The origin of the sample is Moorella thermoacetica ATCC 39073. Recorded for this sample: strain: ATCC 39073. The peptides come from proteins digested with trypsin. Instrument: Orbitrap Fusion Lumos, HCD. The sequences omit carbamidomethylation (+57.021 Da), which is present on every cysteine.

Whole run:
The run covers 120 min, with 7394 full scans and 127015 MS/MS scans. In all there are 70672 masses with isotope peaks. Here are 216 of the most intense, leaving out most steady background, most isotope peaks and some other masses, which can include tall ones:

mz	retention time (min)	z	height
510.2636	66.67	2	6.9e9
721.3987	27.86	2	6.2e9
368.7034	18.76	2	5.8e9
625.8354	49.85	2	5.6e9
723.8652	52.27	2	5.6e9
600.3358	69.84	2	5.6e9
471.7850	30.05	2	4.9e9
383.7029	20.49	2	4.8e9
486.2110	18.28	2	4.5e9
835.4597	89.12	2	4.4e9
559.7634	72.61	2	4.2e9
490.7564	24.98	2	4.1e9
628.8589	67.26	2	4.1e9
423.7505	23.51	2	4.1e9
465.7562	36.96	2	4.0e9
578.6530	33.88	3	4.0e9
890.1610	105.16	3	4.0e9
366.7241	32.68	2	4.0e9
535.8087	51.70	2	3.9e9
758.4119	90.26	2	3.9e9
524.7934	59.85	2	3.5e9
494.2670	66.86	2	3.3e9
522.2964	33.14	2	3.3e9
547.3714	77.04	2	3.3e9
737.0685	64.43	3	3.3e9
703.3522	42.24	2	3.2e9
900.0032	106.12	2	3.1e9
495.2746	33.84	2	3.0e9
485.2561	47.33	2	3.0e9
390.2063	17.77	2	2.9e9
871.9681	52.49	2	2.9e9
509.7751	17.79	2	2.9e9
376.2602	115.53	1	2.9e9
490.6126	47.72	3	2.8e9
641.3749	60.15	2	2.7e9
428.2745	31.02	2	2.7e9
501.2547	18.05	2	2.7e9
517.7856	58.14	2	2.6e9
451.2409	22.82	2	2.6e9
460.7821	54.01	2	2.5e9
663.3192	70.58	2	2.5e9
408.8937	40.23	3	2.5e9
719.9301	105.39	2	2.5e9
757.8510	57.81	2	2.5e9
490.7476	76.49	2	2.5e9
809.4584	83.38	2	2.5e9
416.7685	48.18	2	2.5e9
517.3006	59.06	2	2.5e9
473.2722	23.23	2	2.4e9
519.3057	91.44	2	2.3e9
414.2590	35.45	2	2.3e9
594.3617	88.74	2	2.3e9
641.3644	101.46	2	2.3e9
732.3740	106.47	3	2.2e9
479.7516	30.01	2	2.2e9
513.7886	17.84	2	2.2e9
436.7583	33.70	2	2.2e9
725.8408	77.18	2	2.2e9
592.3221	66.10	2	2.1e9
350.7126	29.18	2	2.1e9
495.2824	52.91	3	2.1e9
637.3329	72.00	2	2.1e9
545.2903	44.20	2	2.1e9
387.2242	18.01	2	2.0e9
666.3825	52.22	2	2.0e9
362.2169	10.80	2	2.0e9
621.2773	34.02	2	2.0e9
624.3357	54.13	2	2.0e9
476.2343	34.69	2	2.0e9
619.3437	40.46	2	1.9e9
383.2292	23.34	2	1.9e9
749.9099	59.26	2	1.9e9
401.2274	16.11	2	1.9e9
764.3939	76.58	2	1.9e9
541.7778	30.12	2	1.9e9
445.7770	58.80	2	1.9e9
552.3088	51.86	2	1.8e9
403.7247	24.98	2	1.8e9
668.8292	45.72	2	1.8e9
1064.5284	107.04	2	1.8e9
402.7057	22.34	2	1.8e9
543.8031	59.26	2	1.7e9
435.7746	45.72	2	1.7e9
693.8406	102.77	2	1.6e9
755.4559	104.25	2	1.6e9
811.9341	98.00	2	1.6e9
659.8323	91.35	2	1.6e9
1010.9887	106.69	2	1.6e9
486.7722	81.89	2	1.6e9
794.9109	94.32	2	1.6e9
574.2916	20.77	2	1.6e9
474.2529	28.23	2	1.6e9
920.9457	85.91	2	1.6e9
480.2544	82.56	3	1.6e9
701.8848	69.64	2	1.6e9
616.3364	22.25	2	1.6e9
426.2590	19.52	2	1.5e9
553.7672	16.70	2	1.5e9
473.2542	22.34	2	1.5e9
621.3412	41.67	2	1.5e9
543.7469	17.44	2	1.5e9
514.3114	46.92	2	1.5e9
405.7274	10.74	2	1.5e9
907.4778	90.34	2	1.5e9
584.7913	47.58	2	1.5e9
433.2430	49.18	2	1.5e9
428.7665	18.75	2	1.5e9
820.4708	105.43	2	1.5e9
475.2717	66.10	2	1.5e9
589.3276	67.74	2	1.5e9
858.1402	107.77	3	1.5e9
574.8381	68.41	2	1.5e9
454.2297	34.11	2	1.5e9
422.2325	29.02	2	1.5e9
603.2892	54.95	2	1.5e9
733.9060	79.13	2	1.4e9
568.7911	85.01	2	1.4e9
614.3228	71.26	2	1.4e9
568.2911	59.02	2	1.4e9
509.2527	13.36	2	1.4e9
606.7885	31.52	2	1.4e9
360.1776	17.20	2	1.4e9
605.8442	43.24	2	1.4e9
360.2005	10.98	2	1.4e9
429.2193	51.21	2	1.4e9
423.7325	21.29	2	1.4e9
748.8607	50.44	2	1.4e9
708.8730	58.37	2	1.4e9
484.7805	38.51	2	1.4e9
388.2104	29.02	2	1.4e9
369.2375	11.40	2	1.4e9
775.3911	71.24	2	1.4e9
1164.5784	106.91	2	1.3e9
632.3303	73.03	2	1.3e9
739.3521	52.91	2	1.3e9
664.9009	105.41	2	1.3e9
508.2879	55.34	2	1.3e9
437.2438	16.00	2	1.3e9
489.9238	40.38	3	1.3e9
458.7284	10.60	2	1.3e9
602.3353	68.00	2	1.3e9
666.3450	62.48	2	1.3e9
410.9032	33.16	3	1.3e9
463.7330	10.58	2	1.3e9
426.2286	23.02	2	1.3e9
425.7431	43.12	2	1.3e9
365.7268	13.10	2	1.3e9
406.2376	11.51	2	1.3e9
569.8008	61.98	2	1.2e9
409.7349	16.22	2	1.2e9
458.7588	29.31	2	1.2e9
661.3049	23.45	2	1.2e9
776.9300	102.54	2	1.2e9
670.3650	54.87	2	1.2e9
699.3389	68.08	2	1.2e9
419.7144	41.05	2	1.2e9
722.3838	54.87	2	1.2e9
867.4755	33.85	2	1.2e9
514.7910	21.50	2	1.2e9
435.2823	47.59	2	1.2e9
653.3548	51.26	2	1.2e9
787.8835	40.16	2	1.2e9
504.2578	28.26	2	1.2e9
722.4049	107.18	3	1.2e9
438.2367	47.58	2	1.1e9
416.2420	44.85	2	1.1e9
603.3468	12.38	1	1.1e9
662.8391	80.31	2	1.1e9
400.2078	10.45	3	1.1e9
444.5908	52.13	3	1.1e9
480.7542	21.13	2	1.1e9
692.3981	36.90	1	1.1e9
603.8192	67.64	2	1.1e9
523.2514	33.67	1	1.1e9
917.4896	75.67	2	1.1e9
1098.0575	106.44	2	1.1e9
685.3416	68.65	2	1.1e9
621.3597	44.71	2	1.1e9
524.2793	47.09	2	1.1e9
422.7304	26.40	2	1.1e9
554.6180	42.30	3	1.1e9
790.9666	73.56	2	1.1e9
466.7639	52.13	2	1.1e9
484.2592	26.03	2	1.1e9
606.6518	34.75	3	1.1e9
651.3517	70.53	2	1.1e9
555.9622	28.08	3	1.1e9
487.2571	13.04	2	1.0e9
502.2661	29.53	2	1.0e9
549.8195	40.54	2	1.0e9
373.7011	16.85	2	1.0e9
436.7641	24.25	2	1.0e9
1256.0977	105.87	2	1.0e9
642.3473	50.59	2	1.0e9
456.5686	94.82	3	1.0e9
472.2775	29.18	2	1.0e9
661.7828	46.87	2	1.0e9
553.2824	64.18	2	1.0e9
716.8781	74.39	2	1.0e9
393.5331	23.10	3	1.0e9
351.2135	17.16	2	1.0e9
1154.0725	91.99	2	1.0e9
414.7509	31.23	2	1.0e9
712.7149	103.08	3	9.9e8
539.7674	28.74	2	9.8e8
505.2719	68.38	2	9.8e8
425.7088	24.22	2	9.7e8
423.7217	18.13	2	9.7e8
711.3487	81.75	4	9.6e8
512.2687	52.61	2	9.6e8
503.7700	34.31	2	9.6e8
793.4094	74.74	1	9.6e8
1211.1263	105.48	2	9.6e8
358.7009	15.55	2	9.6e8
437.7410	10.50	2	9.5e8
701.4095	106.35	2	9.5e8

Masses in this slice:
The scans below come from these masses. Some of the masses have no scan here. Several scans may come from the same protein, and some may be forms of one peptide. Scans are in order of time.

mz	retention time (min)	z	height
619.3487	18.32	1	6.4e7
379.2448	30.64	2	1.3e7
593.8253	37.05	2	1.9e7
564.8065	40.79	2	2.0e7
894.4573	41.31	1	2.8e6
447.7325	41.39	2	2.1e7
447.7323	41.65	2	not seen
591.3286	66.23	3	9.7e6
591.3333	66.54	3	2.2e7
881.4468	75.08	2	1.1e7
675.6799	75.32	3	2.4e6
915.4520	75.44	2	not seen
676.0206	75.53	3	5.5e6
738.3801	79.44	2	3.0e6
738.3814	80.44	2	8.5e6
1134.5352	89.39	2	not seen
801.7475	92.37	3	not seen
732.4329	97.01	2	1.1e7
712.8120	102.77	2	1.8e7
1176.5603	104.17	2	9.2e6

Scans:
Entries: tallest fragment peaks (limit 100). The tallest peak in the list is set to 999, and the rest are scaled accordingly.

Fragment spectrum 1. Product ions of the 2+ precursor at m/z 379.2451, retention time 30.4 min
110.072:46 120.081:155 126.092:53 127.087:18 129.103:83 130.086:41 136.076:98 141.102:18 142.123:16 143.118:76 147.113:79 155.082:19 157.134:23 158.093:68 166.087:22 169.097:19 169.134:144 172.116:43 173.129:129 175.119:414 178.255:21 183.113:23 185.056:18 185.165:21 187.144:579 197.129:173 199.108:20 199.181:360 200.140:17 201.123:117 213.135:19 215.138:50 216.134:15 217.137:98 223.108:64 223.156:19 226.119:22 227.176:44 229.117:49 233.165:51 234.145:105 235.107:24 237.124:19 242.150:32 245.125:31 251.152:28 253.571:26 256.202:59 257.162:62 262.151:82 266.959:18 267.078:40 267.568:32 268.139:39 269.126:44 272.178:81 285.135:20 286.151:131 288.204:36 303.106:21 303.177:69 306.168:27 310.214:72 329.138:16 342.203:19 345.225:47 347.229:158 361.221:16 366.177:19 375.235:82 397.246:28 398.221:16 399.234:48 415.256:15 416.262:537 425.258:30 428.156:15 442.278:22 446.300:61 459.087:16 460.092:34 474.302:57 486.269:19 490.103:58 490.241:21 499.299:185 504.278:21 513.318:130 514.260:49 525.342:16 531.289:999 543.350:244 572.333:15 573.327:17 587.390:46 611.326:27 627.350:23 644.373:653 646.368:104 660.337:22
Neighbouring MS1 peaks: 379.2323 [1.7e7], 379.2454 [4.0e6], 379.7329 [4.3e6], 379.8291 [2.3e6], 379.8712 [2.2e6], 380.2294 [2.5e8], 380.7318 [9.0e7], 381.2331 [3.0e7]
Sequence: TLPVLSK (very strong)
Protein: O-antigen polymerase (Moth_1253, Q2RJ22)
Identified fragments:
129.103,y(1)-H2O
130.086,y(1)-NH3
147.113,y(1)
187.144,a(2)
197.129,b(2)-H2O
215.138,b(2)
216.134,y(2)-H2O
234.145,y(2)
272.178,y(5)²⁺
347.229,y(3)
446.300,y(4)
525.342,y(5)-H2O
543.350,y(5)
Likely co-fragmented peptide: IFGPVAR (2+, m/z 380.23): y(1) 175.119, y(3) 345.225, y(4) 442.278, y(5) 499.299, y(6) 646.368

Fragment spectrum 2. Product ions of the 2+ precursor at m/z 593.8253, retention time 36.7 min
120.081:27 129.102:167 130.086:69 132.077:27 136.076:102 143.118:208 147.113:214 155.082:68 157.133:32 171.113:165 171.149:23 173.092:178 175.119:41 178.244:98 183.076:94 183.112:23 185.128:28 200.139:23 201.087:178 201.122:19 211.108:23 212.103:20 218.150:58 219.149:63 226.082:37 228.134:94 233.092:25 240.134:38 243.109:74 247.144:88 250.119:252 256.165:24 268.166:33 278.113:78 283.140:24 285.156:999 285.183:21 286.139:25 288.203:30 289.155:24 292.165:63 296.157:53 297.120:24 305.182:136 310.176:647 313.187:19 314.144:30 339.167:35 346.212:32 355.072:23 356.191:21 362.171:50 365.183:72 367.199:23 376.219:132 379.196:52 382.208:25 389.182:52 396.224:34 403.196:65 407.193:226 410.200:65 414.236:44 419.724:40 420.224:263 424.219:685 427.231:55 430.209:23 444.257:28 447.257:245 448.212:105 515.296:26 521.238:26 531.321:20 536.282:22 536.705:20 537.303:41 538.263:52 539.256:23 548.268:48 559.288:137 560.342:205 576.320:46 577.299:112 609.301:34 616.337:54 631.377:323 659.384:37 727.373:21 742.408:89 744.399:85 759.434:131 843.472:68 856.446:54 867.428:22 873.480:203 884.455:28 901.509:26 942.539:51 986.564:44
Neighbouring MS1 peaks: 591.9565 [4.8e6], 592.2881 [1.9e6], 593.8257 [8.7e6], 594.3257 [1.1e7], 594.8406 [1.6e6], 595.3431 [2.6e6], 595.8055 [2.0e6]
Sequence: EALNQALAASAK (very strong)
Protein: O-antigen polymerase (Moth_1253, Q2RJ22)
Identified fragments:
129.102,y(1)-H2O
130.086,y(1)-NH3
147.113,y(1)
173.092,a(2)
183.076,b(2)-H2O
200.139,y(2)-H2O
201.087,b(2)
201.122,y(2)-NH3
218.150,y(2)
256.165,int. ALA
296.157,b(3)-H2O
305.182,y(3)
313.187,int. QAL
314.144,int. NQA
356.191,int. LNQ
376.219,y(4)
410.200,b(4)-H2O
427.231,int. ALNQ
447.257,y(5)
538.263,b(5)-H2O
560.342,y(6)
609.301,b(6)-H2O
631.377,y(7)
742.408,y(8)-NH3
759.434,y(8)
856.446,y(9)-NH3
873.480,y(9)
986.564,y(10)

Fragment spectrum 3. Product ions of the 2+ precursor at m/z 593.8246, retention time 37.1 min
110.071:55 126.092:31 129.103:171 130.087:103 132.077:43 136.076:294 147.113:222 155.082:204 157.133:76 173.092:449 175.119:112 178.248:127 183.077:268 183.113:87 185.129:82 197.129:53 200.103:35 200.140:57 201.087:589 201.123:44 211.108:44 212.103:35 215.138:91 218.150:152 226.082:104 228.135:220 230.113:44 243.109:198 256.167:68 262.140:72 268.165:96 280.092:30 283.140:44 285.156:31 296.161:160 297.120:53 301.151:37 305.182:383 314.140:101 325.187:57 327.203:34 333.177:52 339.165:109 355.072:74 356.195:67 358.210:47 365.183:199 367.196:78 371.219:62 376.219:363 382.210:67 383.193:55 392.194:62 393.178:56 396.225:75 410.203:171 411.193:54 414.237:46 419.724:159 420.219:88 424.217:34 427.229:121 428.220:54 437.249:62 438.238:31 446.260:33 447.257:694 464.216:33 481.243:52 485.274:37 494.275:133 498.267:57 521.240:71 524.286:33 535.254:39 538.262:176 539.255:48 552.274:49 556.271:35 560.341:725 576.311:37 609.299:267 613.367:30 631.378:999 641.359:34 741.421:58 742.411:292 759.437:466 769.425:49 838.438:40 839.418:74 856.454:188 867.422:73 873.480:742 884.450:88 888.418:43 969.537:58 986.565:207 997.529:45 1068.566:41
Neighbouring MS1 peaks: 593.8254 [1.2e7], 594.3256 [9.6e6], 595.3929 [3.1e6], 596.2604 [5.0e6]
Same precursor as scan 2 and at about the same time. Shared peaks include that scan's y(3), y(4), y(5), y(6), y(7), y(8), y(9) and y(10).
Sequence: EALNQALAASAK (very strong)
Protein: O-antigen polymerase (Moth_1253, Q2RJ22)
Identified fragments:
129.103,y(1)-H2O
130.087,y(1)-NH3
147.113,y(1)
157.133,int. AL-CO
173.092,a(2)
183.077,b(2)-H2O
185.129,int. AL
200.103,int. QA
200.140,y(2)-H2O
201.087,b(2)
201.123,y(2)-NH3
212.103,int. AAS-H2O
218.150,y(2)
228.135,int. LN
230.113,int. AAS
243.109,int. NQ
256.167,int. ALA
296.161,b(3)-H2O
301.151,int. AASA
305.182,y(3)
327.203,int. ALAA
356.195,int. LNQ
358.210,y(4)-H2O
371.219,y(8)-H2O²⁺
376.219,y(4)
410.203,b(4)-H2O
411.193,b(4)-NH3
427.229,int. ALNQ
447.257,y(5)
485.274,y(10)-NH3²⁺
538.262,b(5)-H2O
556.271,b(5)
560.341,y(6)
609.299,b(6)-H2O
613.367,y(7)-H2O
631.378,y(7)
741.421,y(8)-H2O
742.411,y(8)-NH3
759.437,y(8)
856.454,y(9)-NH3
873.480,y(9)
969.537,y(10)-NH3
986.565,y(10)

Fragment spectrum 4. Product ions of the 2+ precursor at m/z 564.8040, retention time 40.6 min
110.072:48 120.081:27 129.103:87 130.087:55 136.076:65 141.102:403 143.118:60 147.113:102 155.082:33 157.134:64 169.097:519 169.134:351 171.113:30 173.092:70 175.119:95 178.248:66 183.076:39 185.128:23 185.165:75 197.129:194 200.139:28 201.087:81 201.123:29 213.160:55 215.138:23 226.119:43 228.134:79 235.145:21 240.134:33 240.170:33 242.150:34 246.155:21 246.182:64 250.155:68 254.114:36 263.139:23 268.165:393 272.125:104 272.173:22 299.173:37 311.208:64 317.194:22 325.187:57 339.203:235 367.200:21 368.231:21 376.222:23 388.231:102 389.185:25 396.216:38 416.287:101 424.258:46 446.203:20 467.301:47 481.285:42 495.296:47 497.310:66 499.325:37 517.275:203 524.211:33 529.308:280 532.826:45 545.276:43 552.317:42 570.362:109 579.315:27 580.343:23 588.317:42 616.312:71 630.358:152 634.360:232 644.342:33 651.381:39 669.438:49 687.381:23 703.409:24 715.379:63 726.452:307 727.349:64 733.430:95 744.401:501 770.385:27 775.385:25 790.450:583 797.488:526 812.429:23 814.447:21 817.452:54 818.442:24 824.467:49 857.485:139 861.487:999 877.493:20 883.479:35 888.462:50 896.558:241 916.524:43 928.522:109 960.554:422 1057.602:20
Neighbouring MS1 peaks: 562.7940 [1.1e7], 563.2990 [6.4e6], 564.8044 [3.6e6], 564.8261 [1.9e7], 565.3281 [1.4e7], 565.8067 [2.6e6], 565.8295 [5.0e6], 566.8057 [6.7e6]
Sequence: EAAINLEAAAR (very strong)
Protein: O-antigen polymerase (Moth_1253, Q2RJ22)
Identified fragments:
173.092,a(2)
175.119,y(1)
183.076,b(2)-H2O
201.087,b(2)
246.155,y(2)
254.114,b(3)-H2O
272.125,b(3)
317.194,y(3)
367.200,b(4)-H2O
388.231,y(4)
517.275,y(5)
630.358,y(6)
744.401,y(7)
857.485,y(8)
928.522,y(9)
Likely co-fragmented peptide: APVAGVAM(+15.99)GLVK (2+, m/z 564.83): y(1) 147.113, b(2) 169.097, y(2) 246.182, b(3) 268.165, b(4) 339.203, y(4) 416.287, b(6) 495.296, y(6) 634.360, y(7) 733.430, b(9) 770.385, y(8) 790.450, y(9) 861.487, y(10) 960.554, y(11) 1057.602

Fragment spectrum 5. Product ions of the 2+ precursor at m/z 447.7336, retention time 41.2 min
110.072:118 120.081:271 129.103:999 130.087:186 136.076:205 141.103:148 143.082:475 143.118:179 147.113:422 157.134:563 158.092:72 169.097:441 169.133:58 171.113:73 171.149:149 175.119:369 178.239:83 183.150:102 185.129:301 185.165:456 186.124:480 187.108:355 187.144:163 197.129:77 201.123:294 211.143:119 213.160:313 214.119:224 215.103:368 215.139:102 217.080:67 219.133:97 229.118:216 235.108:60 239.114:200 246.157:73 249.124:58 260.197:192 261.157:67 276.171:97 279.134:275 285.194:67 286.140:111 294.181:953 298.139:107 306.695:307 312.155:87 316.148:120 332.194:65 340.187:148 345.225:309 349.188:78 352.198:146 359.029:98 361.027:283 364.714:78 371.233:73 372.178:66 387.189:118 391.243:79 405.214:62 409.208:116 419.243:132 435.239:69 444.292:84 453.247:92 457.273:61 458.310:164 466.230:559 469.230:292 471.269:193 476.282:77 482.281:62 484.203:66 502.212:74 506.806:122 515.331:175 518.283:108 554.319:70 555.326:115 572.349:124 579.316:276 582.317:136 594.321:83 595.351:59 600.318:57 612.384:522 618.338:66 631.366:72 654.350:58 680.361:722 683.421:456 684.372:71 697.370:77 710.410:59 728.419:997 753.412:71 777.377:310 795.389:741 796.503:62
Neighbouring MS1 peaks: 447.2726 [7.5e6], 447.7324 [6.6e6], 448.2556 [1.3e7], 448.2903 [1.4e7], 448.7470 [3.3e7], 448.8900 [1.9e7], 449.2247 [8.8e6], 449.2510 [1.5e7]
Sequence: VDTLGDFK (very strong)
Protein: O-antigen polymerase (Moth_1253, Q2RJ22)
Identified fragments:
120.081,F immonium
129.103,y(1)-H2O
130.087,y(1)-NH3
147.113,y(1)
187.108,a(2)
215.103,b(2)
276.171,y(2)-H2O
286.140,int. LGD
294.181,y(2)
298.139,b(3)-H2O
316.148,b(3)
387.189,int. DTLG
409.208,y(3)
466.230,y(4)
579.316,y(5)
680.361,y(6)
777.377,y(7)-H2O
795.389,y(7)
Likely co-fragmented peptide: AAAIVGKPLEELK (3+, m/z 446.94): b(2) 143.082, b(3) 214.119, y(2) 260.197, y(4) 518.283, y(5) 631.366, y(6) 728.419

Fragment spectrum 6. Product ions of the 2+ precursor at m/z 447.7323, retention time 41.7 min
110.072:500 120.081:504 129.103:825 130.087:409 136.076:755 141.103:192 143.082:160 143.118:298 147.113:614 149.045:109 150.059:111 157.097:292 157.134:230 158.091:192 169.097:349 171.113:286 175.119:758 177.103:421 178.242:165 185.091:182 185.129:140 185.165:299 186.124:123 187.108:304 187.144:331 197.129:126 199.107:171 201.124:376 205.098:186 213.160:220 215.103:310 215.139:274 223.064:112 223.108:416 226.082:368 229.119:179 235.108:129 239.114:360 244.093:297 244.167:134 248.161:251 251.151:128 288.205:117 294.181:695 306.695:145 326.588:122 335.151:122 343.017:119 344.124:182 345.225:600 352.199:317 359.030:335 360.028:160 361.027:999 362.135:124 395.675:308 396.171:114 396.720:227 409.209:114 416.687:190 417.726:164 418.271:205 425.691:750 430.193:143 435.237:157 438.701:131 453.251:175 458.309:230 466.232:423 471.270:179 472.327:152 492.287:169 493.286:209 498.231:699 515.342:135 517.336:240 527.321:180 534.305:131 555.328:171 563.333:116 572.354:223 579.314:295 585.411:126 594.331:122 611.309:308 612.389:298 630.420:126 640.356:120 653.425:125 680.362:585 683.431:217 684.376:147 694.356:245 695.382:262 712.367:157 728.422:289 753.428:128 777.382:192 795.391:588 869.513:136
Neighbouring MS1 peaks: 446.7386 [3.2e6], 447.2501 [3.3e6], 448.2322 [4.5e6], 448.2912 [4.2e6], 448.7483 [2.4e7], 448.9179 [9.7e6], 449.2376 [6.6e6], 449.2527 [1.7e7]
Same precursor as scan 5 and at about the same time. Recurring here: that scan's b(2), y(1), y(2), y(3), y(4), y(5), y(6) and y(7).
Sequence: VDTLGDFK (very strong)
Protein: O-antigen polymerase (Moth_1253, Q2RJ22)
Identified fragments:
120.081,F immonium
129.103,y(1)-H2O
130.087,y(1)-NH3
147.113,y(1)
187.108,a(2)
215.103,b(2)
294.181,y(2)
409.209,y(3)
466.232,y(4)
579.314,y(5)
680.362,y(6)
777.382,y(7)-H2O
795.391,y(7)

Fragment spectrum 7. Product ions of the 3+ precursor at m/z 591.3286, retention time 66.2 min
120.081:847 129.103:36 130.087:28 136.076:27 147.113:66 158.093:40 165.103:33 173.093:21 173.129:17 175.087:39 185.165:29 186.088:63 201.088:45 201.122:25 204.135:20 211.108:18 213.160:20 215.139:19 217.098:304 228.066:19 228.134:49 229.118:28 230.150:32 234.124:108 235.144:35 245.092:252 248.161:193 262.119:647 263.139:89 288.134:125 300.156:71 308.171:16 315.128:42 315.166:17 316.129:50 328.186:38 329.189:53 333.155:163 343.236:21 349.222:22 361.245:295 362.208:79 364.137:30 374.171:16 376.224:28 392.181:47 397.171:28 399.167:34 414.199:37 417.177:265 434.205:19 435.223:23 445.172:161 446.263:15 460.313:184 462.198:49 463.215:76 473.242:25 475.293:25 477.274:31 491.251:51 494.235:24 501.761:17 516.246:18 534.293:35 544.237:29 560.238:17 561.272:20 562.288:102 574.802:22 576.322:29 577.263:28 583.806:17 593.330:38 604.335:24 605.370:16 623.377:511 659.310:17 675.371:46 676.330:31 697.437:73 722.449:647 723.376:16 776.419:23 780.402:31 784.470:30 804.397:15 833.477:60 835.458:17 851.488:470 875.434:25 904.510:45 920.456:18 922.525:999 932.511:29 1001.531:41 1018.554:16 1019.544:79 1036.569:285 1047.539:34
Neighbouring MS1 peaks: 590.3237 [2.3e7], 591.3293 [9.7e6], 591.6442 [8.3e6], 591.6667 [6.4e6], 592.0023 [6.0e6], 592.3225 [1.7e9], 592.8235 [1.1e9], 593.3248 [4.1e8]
Sequence: DLHQPGGVALSPAIQLR (weak); else AVEVTERVRQEIGASK (very weak)
Protein: O-antigen polymerase (Moth_1253, Q2RJ22), if the peptide is right
Identified fragments (best match):
158.093,y(1)-NH3
201.122,a(2)
211.108,b(2)-H2O
229.118,b(2)
349.222,y(6)²⁺
494.235,b(4)
697.437,y(6)
784.470,y(7)
804.397,b(8)
875.434,b(9)
Likely co-fragmented peptide: FNAEVYVLTK (2+, m/z 592.32): y(1) 147.113, y(2) 248.161, b(2) 262.119, b(3) 333.155, y(3) 361.245, y(4) 460.313, b(4) 462.198, y(5) 623.377, y(6) 722.449, y(7) 851.488, y(8) 922.525, y(9) 1036.569

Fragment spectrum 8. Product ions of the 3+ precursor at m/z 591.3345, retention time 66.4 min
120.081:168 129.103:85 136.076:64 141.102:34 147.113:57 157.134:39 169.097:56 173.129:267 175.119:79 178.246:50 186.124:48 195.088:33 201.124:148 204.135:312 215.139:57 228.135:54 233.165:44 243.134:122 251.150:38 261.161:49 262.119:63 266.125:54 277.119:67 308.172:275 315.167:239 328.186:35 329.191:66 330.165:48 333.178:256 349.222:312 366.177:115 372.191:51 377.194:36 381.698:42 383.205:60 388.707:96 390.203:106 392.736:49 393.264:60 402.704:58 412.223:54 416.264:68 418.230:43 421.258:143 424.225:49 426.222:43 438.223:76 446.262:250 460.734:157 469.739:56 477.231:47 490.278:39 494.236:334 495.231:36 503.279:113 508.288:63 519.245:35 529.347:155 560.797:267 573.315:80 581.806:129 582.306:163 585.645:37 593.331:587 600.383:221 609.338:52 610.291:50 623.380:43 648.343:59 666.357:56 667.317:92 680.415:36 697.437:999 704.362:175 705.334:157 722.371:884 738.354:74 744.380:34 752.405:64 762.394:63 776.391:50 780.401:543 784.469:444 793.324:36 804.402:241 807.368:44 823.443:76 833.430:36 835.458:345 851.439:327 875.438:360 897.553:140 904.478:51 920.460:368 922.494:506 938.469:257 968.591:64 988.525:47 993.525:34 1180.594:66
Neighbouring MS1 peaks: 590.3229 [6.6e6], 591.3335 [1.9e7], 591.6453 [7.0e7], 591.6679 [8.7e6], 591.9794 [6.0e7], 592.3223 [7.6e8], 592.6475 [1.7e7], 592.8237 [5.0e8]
Sequence: DLHQPGGVALSPAIQLR (very strong)
Protein: O-antigen polymerase (Moth_1253, Q2RJ22)
Identified fragments:
175.119,y(1)
201.124,a(2)
228.135,int. GVA
349.222,y(6)²⁺
366.177,b(3)
392.736,y(7)²⁺
402.704,b(8)²⁺
416.264,y(3)
438.223,b(9)²⁺
494.236,b(4)
529.347,y(4)
600.383,y(5)
680.415,y(6)-NH3
697.437,y(6)
705.334,b(7)
784.469,y(7)
804.402,b(8)
875.438,b(9)
897.553,y(8)
968.591,y(9)
988.525,b(10)
Likely co-fragmented peptide: IGHISTGGGASLEFLEGK (3+, m/z 591.64): y(1) 147.113, y(2) 204.135, b(3) 308.172, y(3) 333.178, b(4) 421.258, y(4) 446.262, b(5) 508.288, y(5) 593.331, b(6) 609.338, b(7) 666.357, y(6) 722.371, b(9) 780.401, y(7) 835.458, b(10) 851.439, y(8) 922.494, b(11) 938.469, y(9) 993.525, b(13) 1180.594

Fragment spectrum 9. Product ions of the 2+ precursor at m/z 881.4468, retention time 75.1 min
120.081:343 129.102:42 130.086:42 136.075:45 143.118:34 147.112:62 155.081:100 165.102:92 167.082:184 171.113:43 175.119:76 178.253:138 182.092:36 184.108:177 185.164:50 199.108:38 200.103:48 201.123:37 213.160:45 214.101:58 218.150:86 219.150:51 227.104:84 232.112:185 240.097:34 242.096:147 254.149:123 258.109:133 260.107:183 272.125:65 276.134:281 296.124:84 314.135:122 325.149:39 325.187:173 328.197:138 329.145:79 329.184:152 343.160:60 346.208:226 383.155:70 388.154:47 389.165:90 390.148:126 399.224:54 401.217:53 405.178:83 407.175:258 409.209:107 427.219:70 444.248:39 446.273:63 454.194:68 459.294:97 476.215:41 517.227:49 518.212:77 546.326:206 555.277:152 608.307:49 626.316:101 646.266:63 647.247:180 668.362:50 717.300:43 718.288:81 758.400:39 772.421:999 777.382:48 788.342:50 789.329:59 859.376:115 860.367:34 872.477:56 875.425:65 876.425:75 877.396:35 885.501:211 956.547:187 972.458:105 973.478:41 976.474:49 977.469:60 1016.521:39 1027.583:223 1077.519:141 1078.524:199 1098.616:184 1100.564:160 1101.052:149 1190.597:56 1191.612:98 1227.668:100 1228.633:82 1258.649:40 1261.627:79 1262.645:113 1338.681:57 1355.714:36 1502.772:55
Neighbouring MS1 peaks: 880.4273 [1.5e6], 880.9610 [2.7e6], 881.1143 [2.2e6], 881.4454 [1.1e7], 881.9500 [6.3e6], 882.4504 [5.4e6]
Sequence: QMFQEAAALPESIQAK (very strong)
Protein: O-antigen polymerase (Moth_1253, Q2RJ22)
Identified fragments:
120.081,F immonium
129.102,y(1)-H2O
130.086,y(1)-NH3
147.112,y(1)
199.108,int. PE-CO
200.103,int. QA
201.123,y(2)-NH3
218.150,y(2)
227.104,int. PE
232.112,a(2)
240.097,int. QE-H2O
242.096,b(2)-H2O
258.109,int. QE
260.107,b(2)
272.125,int. EAA
276.134,int. FQ
296.124,int. PES-H2O
314.135,int. PES
328.197,y(3)-H2O
329.145,int. QEA
329.184,y(3)-NH3
343.160,int. EAAA
346.208,y(3)
389.165,b(3)-H2O
390.148,b(3)-NH3
405.178,int. FQE
407.175,b(3)
427.219,int. LPES
459.294,y(4)
476.215,int. FQEA
517.227,b(4)-H2O
518.212,b(4)-NH3
546.326,y(5)
555.277,int. PESIQ
626.316,int. PESIQA
646.266,b(5)-H2O
647.247,b(5)-NH3
717.300,b(6)-H2O
718.288,b(6)-NH3
772.421,y(7)
788.342,b(7)-H2O
789.329,b(7)-NH3
859.376,b(8)-H2O
860.367,b(8)-NH3
877.396,b(8)
885.501,y(8)
956.547,y(9)
972.458,b(9)-H2O
1027.583,y(10)
1098.616,y(11)
1227.668,y(12)
1338.681,y(13)-NH3
1355.714,y(13)
1502.772,y(14)

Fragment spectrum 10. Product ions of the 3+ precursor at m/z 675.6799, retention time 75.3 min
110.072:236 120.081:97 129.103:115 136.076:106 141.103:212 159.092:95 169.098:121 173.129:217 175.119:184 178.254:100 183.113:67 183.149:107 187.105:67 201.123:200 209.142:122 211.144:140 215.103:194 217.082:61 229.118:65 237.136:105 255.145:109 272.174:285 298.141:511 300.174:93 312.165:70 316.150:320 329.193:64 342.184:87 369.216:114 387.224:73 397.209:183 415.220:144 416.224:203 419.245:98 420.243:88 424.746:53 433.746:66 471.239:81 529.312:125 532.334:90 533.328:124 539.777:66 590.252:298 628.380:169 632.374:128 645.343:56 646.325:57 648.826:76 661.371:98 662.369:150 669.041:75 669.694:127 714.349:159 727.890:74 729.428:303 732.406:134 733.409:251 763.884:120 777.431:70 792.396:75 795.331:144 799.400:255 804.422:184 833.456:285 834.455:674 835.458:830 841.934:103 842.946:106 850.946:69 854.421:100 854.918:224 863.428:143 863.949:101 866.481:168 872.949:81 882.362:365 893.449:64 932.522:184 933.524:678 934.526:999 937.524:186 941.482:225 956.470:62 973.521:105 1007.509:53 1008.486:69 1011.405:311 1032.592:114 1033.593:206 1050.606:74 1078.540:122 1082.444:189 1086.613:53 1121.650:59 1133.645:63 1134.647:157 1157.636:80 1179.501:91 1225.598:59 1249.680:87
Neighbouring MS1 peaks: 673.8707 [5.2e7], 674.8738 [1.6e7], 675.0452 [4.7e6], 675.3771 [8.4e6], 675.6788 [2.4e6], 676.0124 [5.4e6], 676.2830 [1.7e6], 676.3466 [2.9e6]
Sequence: LWQAVMAFHHGDGLLSSR (strong)
Protein: O-antigen polymerase (Moth_1253, Q2RJ22)
Identified fragments:
110.072,H immonium
120.081,F immonium
159.092,W immonium
175.119,y(1)
272.174,a(2)
300.174,b(2)
471.239,y(9)²⁺
539.777,y(10)²⁺
632.374,y(6)
648.826,y(12)²⁺
714.349,y(13)²⁺
763.884,y(14)²⁺
799.400,y(15)²⁺
804.422,y(8)
854.421,y(16)-H2O²⁺
854.918,y(16)-NH3²⁺
863.428,y(16)²⁺
941.482,y(9)
956.470,y(17)²⁺
1078.540,y(10)
1225.598,y(11)

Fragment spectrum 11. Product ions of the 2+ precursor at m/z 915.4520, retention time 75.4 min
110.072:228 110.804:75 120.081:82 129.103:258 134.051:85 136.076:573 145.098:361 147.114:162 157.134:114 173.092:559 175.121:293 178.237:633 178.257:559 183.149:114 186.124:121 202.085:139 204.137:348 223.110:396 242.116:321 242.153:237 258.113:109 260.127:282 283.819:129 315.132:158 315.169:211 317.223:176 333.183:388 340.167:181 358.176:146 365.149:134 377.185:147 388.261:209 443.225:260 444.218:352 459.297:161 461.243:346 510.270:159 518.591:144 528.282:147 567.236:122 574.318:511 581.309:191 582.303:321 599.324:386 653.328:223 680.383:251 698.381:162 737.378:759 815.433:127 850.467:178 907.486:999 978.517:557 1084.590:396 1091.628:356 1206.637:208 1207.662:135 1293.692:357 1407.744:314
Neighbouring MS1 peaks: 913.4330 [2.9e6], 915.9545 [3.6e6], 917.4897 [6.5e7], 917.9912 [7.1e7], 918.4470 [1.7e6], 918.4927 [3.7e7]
Sequence: TASYNSDLAGIYLQEGK (very strong)
Protein: O-antigen polymerase (Moth_1253, Q2RJ22)
Identified fragments:
129.103,y(1)-H2O
136.076,Y immonium
145.098,a(2)
147.114,y(1)
173.092,b(2)
186.124,y(2)-H2O
202.085,int. NS
204.137,y(2)
242.116,b(3)-H2O
242.153,int. LQ
260.127,b(3)
315.132,int. QEG
315.169,y(3)-H2O
333.183,y(3)
365.149,int. SYN
443.225,y(4)-H2O
444.218,y(4)-NH3
461.243,y(4)
574.318,y(5)
737.378,y(6)
850.467,y(7)
907.486,y(8)
978.517,y(9)
1091.628,y(10)
1206.637,y(11)
1293.692,y(12)
1407.744,y(13)

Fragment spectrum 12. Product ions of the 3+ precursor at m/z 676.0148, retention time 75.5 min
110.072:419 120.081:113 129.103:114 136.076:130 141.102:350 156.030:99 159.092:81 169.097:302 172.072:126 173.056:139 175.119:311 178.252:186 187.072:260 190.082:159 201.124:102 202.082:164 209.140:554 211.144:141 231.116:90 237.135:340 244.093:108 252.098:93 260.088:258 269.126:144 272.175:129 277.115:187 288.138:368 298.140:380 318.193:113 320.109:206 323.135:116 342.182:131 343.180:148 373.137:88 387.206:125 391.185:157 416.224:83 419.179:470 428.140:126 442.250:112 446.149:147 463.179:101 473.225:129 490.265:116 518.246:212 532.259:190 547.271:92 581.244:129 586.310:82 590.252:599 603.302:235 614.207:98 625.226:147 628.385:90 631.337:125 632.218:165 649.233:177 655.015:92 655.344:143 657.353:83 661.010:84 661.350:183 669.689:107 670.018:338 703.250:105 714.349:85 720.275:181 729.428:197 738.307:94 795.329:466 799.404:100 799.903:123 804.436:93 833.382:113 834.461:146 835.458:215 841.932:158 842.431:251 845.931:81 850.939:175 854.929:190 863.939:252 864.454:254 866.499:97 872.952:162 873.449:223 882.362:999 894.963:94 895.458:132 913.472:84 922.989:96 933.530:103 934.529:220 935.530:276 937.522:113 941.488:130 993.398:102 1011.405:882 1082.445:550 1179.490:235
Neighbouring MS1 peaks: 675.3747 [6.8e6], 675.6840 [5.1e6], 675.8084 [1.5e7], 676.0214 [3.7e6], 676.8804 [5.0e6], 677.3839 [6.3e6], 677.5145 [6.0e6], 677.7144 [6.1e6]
Sequence: LWQAVMAFHHGDGLLSSR isolated at M+1 (very weak)
Protein: O-antigen polymerase (Moth_1253, Q2RJ22), if the peptide is right
Identified fragments:
110.072,H immonium
120.081,F immonium
159.092,W immonium
175.119,y(1)
272.175,a(2)
669.689,precursor-H2O³⁺
670.018,precursor-H2O³⁺ isotope
714.349,y(13)²⁺
799.404,y(15)²⁺
799.903,y(15)²⁺ isotope
804.436,y(8)
854.929,y(16)-NH3²⁺
873.449,b(16)-H2O²⁺
941.488,y(9)

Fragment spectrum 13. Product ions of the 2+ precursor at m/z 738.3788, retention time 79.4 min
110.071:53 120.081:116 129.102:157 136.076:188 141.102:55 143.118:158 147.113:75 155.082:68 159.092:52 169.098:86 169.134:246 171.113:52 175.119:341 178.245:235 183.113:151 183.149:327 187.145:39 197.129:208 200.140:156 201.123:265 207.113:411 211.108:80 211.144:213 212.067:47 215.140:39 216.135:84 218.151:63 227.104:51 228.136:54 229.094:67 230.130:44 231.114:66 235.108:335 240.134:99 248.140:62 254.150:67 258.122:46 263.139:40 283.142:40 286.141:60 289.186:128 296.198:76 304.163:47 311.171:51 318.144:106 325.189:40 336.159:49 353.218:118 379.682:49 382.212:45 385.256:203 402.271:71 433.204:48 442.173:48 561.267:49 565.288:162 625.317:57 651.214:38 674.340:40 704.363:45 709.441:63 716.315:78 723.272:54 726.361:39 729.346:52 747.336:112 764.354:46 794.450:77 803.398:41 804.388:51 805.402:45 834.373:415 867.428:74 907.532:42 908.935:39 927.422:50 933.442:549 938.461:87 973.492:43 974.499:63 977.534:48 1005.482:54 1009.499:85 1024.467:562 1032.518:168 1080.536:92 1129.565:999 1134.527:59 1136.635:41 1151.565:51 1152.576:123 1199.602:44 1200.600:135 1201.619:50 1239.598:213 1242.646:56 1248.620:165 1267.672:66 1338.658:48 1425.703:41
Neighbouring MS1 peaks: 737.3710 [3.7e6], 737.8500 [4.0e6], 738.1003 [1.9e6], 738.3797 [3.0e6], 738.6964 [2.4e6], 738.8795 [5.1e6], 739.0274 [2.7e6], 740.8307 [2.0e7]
Sequence: NLPAAAAYLEEASR (strong)
Protein: O-antigen polymerase (Moth_1253, Q2RJ22)
Identified fragments:
136.076,Y immonium
175.119,y(1)
200.140,a(2)
211.108,b(2)-NH3
228.136,b(2)
325.189,b(3)
704.363,y(6)
867.428,y(7)
938.461,y(8)
1009.499,y(9)
1080.536,y(10)
1151.565,y(11)
1248.620,y(12)

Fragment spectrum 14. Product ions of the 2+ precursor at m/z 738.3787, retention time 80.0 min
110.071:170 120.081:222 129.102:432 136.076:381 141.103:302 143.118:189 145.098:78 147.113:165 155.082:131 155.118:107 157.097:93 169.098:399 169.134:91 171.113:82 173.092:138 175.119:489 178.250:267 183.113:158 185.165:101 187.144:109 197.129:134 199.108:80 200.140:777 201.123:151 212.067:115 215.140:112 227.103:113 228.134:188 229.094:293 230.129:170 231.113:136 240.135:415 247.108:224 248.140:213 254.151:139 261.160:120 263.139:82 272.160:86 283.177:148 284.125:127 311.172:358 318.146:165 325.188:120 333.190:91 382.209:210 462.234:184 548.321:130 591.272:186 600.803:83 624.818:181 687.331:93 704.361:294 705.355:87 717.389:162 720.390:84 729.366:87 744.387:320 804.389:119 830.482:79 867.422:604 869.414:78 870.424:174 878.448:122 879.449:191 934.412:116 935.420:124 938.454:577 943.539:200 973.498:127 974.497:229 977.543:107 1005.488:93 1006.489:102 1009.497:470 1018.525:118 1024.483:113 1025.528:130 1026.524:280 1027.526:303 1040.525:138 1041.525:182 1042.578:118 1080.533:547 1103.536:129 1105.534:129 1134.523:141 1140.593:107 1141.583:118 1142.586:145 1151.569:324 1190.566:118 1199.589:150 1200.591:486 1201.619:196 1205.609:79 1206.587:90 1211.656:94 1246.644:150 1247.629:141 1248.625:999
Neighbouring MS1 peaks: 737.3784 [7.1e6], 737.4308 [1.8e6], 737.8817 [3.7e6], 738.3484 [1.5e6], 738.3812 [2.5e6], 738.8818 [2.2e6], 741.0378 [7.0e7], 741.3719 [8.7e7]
The same precursor as scan 13. Recurring here: scan 13's y(1), y(6), y(7), y(8), y(9), y(10), y(11) and y(12).
Sequence: NLPAAAAYLEEASR (very strong)
Protein: O-antigen polymerase (Moth_1253, Q2RJ22)
Identified fragments:
136.076,Y immonium
175.119,y(1)
200.140,a(2)
228.134,b(2)
240.135,int. PAA
311.172,int. PAAA
325.188,b(3)
333.190,y(3)
382.209,int. PAAAA
462.234,y(4)
591.272,y(5)
624.818,y(12)²⁺
687.331,y(6)-NH3
704.361,y(6)
729.366,precursor-H2O²⁺
867.422,y(7)
938.454,y(8)
1009.497,y(9)
1080.533,y(10)
1151.569,y(11)
1248.625,y(12)

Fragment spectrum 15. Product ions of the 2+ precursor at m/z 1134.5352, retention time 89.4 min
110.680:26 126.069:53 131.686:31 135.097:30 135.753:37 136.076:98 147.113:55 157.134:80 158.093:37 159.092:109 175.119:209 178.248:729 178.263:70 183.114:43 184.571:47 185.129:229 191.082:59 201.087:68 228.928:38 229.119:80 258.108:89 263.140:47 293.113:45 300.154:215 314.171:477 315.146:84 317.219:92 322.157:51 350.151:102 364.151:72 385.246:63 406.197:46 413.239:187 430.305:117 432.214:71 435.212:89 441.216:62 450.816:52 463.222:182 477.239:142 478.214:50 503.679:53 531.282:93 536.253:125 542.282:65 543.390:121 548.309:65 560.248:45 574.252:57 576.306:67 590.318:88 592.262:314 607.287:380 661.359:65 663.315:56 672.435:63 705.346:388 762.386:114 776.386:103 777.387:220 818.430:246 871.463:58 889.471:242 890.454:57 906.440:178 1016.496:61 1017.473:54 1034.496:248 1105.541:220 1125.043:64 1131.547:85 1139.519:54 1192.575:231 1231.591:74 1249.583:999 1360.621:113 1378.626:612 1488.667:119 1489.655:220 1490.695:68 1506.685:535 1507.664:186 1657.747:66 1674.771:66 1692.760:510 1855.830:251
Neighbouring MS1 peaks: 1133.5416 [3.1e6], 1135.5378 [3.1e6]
Sequence: LAEVYWQEGSAQEAVATMER (very strong)
Protein: O-antigen polymerase (Moth_1253, Q2RJ22)
Identified fragments:
136.076,Y immonium
157.134,a(2)
158.093,y(1)-NH3
159.092,W immonium
175.119,y(1)
185.129,b(2)
201.087,int. AE
229.119,int. EV
258.108,int. QE
263.140,int. VY
300.154,int. AEV
314.171,b(3)
315.146,int. WQ
322.157,int. YW-CO
350.151,int. YW
385.246,a(4)
413.239,b(4)
463.222,int. AEVY
536.253,y(4)
548.309,a(5)
576.306,b(5)
607.287,y(5)
762.386,b(6)
777.387,y(7)
906.440,y(8)
1016.496,y(9)-H2O
1017.473,y(9)-NH3
1034.496,y(9)
1105.541,y(10)
1192.575,y(11)
1249.583,y(12)
1360.621,y(13)-H2O
1378.626,y(13)
1488.667,y(14)-H2O
1489.655,y(14)-NH3
1506.685,y(14)
1674.771,y(15)-H2O
1692.760,y(15)
1855.830,y(16)

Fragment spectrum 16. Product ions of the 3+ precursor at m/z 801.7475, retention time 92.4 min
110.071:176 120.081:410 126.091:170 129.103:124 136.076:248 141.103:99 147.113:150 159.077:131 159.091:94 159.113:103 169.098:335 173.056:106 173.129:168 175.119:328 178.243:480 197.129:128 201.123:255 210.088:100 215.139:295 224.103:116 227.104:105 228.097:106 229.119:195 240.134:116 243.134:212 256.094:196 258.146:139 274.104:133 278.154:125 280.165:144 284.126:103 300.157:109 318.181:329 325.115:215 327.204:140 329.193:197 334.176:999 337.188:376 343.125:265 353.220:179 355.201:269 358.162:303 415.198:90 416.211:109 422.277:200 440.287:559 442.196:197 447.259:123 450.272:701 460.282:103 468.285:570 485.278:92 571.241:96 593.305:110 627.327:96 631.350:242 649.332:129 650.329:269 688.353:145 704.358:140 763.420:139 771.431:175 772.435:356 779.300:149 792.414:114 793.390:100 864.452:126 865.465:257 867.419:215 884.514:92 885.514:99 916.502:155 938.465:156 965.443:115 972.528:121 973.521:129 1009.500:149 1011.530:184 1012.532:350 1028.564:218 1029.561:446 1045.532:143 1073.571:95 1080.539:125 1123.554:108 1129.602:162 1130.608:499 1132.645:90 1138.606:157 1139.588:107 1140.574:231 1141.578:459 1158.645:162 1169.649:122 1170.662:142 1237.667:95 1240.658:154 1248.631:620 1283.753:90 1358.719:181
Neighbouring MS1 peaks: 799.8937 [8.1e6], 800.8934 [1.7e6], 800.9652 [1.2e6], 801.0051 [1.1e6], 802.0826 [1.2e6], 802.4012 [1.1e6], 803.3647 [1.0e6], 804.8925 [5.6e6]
Sequence: QATAALQQNNLPAAAAYLEEASR isolated at M+2 (moderate)
Protein: O-antigen polymerase (Moth_1253, Q2RJ22), if the peptide is right
Identified fragments:
136.076,Y immonium
175.119,y(1)
284.126,b(3)-NH3
704.358,y(6)
867.419,y(7)
938.465,y(8)
1009.500,y(9)
1080.539,y(10)
1248.631,y(12)

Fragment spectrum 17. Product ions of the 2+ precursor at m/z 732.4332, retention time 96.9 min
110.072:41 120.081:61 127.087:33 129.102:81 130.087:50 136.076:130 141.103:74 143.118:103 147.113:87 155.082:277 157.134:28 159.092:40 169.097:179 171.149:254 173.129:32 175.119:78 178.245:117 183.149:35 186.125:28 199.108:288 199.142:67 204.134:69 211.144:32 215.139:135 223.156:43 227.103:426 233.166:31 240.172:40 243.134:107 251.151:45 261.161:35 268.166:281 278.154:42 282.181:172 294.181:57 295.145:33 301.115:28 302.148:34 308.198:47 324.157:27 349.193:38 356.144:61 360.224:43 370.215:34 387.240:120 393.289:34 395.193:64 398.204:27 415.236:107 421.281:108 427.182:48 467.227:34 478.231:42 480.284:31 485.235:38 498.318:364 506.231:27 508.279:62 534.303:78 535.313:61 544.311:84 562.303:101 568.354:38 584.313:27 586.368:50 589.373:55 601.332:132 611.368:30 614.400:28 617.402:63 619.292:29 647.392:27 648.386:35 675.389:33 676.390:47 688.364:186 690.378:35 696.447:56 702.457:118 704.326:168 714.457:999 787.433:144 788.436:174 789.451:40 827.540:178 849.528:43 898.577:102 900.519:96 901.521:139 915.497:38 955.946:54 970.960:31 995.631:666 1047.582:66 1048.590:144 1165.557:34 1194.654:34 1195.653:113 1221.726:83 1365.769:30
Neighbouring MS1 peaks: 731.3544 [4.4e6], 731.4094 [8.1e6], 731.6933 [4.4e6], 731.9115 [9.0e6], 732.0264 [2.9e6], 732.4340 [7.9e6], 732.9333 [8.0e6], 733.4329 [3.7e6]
Sequence: LEPEPALPPLIFK (very strong)
Protein: O-antigen polymerase (Moth_1253, Q2RJ22)
Identified fragments:
120.081,F immonium
129.102,y(1)-H2O
130.087,y(1)-NH3
147.113,y(1)
215.139,a(2)
243.134,b(2)
282.181,int. PAL
294.181,y(2)
308.198,int. LPP
324.157,int. PEP
356.144,int. EPE
395.193,int. PEPA
421.281,int. LPPL
498.318,y(9)²⁺
508.279,int. PEPAL
568.354,int. PPLIF
589.373,int. PALPPL
611.368,y(11)²⁺
617.402,y(5)
714.457,y(6)
827.540,y(7)
898.577,y(8)
995.631,y(9)
1221.726,y(11)

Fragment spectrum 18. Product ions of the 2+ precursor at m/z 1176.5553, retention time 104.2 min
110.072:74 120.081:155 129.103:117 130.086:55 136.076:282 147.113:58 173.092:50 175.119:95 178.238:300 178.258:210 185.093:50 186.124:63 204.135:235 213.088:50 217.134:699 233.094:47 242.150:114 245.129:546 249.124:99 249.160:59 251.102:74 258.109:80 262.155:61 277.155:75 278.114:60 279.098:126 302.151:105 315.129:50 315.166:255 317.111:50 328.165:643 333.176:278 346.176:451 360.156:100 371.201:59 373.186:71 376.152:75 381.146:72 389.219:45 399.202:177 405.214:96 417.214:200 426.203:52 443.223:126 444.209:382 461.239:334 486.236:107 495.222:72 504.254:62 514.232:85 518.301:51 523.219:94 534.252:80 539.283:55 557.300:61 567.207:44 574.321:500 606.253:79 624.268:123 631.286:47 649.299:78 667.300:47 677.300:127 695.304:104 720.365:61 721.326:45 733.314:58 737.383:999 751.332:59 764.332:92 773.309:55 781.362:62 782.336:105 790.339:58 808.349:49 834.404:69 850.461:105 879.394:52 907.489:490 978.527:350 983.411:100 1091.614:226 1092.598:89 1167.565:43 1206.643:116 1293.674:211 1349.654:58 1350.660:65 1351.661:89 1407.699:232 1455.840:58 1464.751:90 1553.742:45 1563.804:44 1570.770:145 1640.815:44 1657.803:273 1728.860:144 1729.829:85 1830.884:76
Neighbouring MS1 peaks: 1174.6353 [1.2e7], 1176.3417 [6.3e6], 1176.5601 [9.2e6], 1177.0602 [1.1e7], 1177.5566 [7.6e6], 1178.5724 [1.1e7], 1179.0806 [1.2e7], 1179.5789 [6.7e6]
Against scan 11, this peptide measures about 522.21 Da heavier. Shared peaks include that scan's y(5), y(6), y(7), y(8), y(9), y(10), y(11) and y(12). Shifted by that mass: that scan's b(2) to 695.304 (b(6) here), b(3) to 782.336 (b(7) here).
Sequence: YDPFTASYNSDLAGIYLQEGK (very strong)
Protein: O-antigen polymerase (Moth_1253, Q2RJ22)
Identified fragments:
120.081,F immonium
129.103,y(1)-H2O
130.086,y(1)-NH3
136.076,Y immonium
147.113,y(1)
173.092,int. TA
185.093,int. DP-CO
186.124,y(2)-H2O
204.135,y(2)
213.088,int. DP
217.134,int. PF-CO
242.150,int. LQ
245.129,int. PF
249.124,int. FT
249.160,int. IY-CO
251.102,a(2)
258.109,int. QE
277.155,int. IY
278.114,int. YN
279.098,b(2)
315.129,int. QEG
315.166,y(3)-H2O
317.111,int. NSD
328.165,int. PFT-H2O
333.176,y(3)
346.176,int. PFT
360.156,int. DPF
376.152,b(3)
405.214,int. YLQ
417.214,int. PFTA
443.223,y(4)-H2O
444.209,y(4)-NH3
461.239,y(4)
495.222,a(4)
518.301,int. IYLQ
523.219,b(4)
534.252,int. YLQE
557.300,y(5)-NH3
574.321,y(5)
606.253,b(5)-H2O
624.268,b(5)
677.300,b(6)-H2O
695.304,b(6)
720.365,y(6)-NH3
737.383,y(6)
764.332,b(7)-H2O
782.336,b(7)
850.461,y(7)
907.489,y(8)
978.527,y(9)
1091.614,y(10)
1167.565,precursor-H2O²⁺
1206.643,y(11)
1293.674,y(12)
1407.699,y(13)
1553.742,y(14)-NH3
1570.770,y(14)
1657.803,y(15)
1728.860,y(16)

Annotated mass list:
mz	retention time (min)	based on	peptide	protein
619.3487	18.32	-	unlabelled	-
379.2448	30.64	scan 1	TLPVLSK	O-antigen polymerase (Q2RJ22)
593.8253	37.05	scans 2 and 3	EALNQALAASAK	O-antigen polymerase (Q2RJ22)
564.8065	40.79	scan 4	EAAINLEAAAR	O-antigen polymerase (Q2RJ22)
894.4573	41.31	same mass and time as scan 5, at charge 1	VDTLGDFK	O-antigen polymerase (Q2RJ22)
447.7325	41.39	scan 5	VDTLGDFK	O-antigen polymerase (Q2RJ22)
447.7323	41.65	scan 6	VDTLGDFK	O-antigen polymerase (Q2RJ22)
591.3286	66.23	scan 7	DLHQPGGVALSPAIQLR (only a guess)	O-antigen polymerase (Q2RJ22), if the peptide is right
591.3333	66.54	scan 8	DLHQPGGVALSPAIQLR	O-antigen polymerase (Q2RJ22)
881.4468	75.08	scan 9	QMFQEAAALPESIQAK	O-antigen polymerase (Q2RJ22)
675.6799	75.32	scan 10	LWQAVMAFHHGDGLLSSR	O-antigen polymerase (Q2RJ22)
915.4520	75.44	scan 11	TASYNSDLAGIYLQEGK	O-antigen polymerase (Q2RJ22)
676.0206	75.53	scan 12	LWQAVMAFHHGDGLLSSR isolated at M+1 (only a guess)	O-antigen polymerase (Q2RJ22), if the peptide is right
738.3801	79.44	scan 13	NLPAAAAYLEEASR	O-antigen polymerase (Q2RJ22)
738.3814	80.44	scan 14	NLPAAAAYLEEASR	O-antigen polymerase (Q2RJ22)
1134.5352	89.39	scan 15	LAEVYWQEGSAQEAVATMER	O-antigen polymerase (Q2RJ22)
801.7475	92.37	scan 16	QATAALQQNNLPAAAAYLEEASR isolated at M+2 (uncertain)	O-antigen polymerase (Q2RJ22), if the peptide is right
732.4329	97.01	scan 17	LEPEPALPPLIFK	O-antigen polymerase (Q2RJ22)
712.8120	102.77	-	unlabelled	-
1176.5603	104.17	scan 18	YDPFTASYNSDLAGIYLQEGK	O-antigen polymerase (Q2RJ22)

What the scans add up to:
- Scans 1, 2, 3, 4, 5, 6, 8, 9, 10, 11, 13, 14, 15, 17 and 18: 12 peptides of O-antigen polymerase (Moth_1253, Q2RJ22). These scans cover residues 546-558, 600-634, 637-648, 659-678, 715-755, 768-778, 788-805 and 826-832 of its 832 residues. Scans 7, 12 and 16 may belong here too.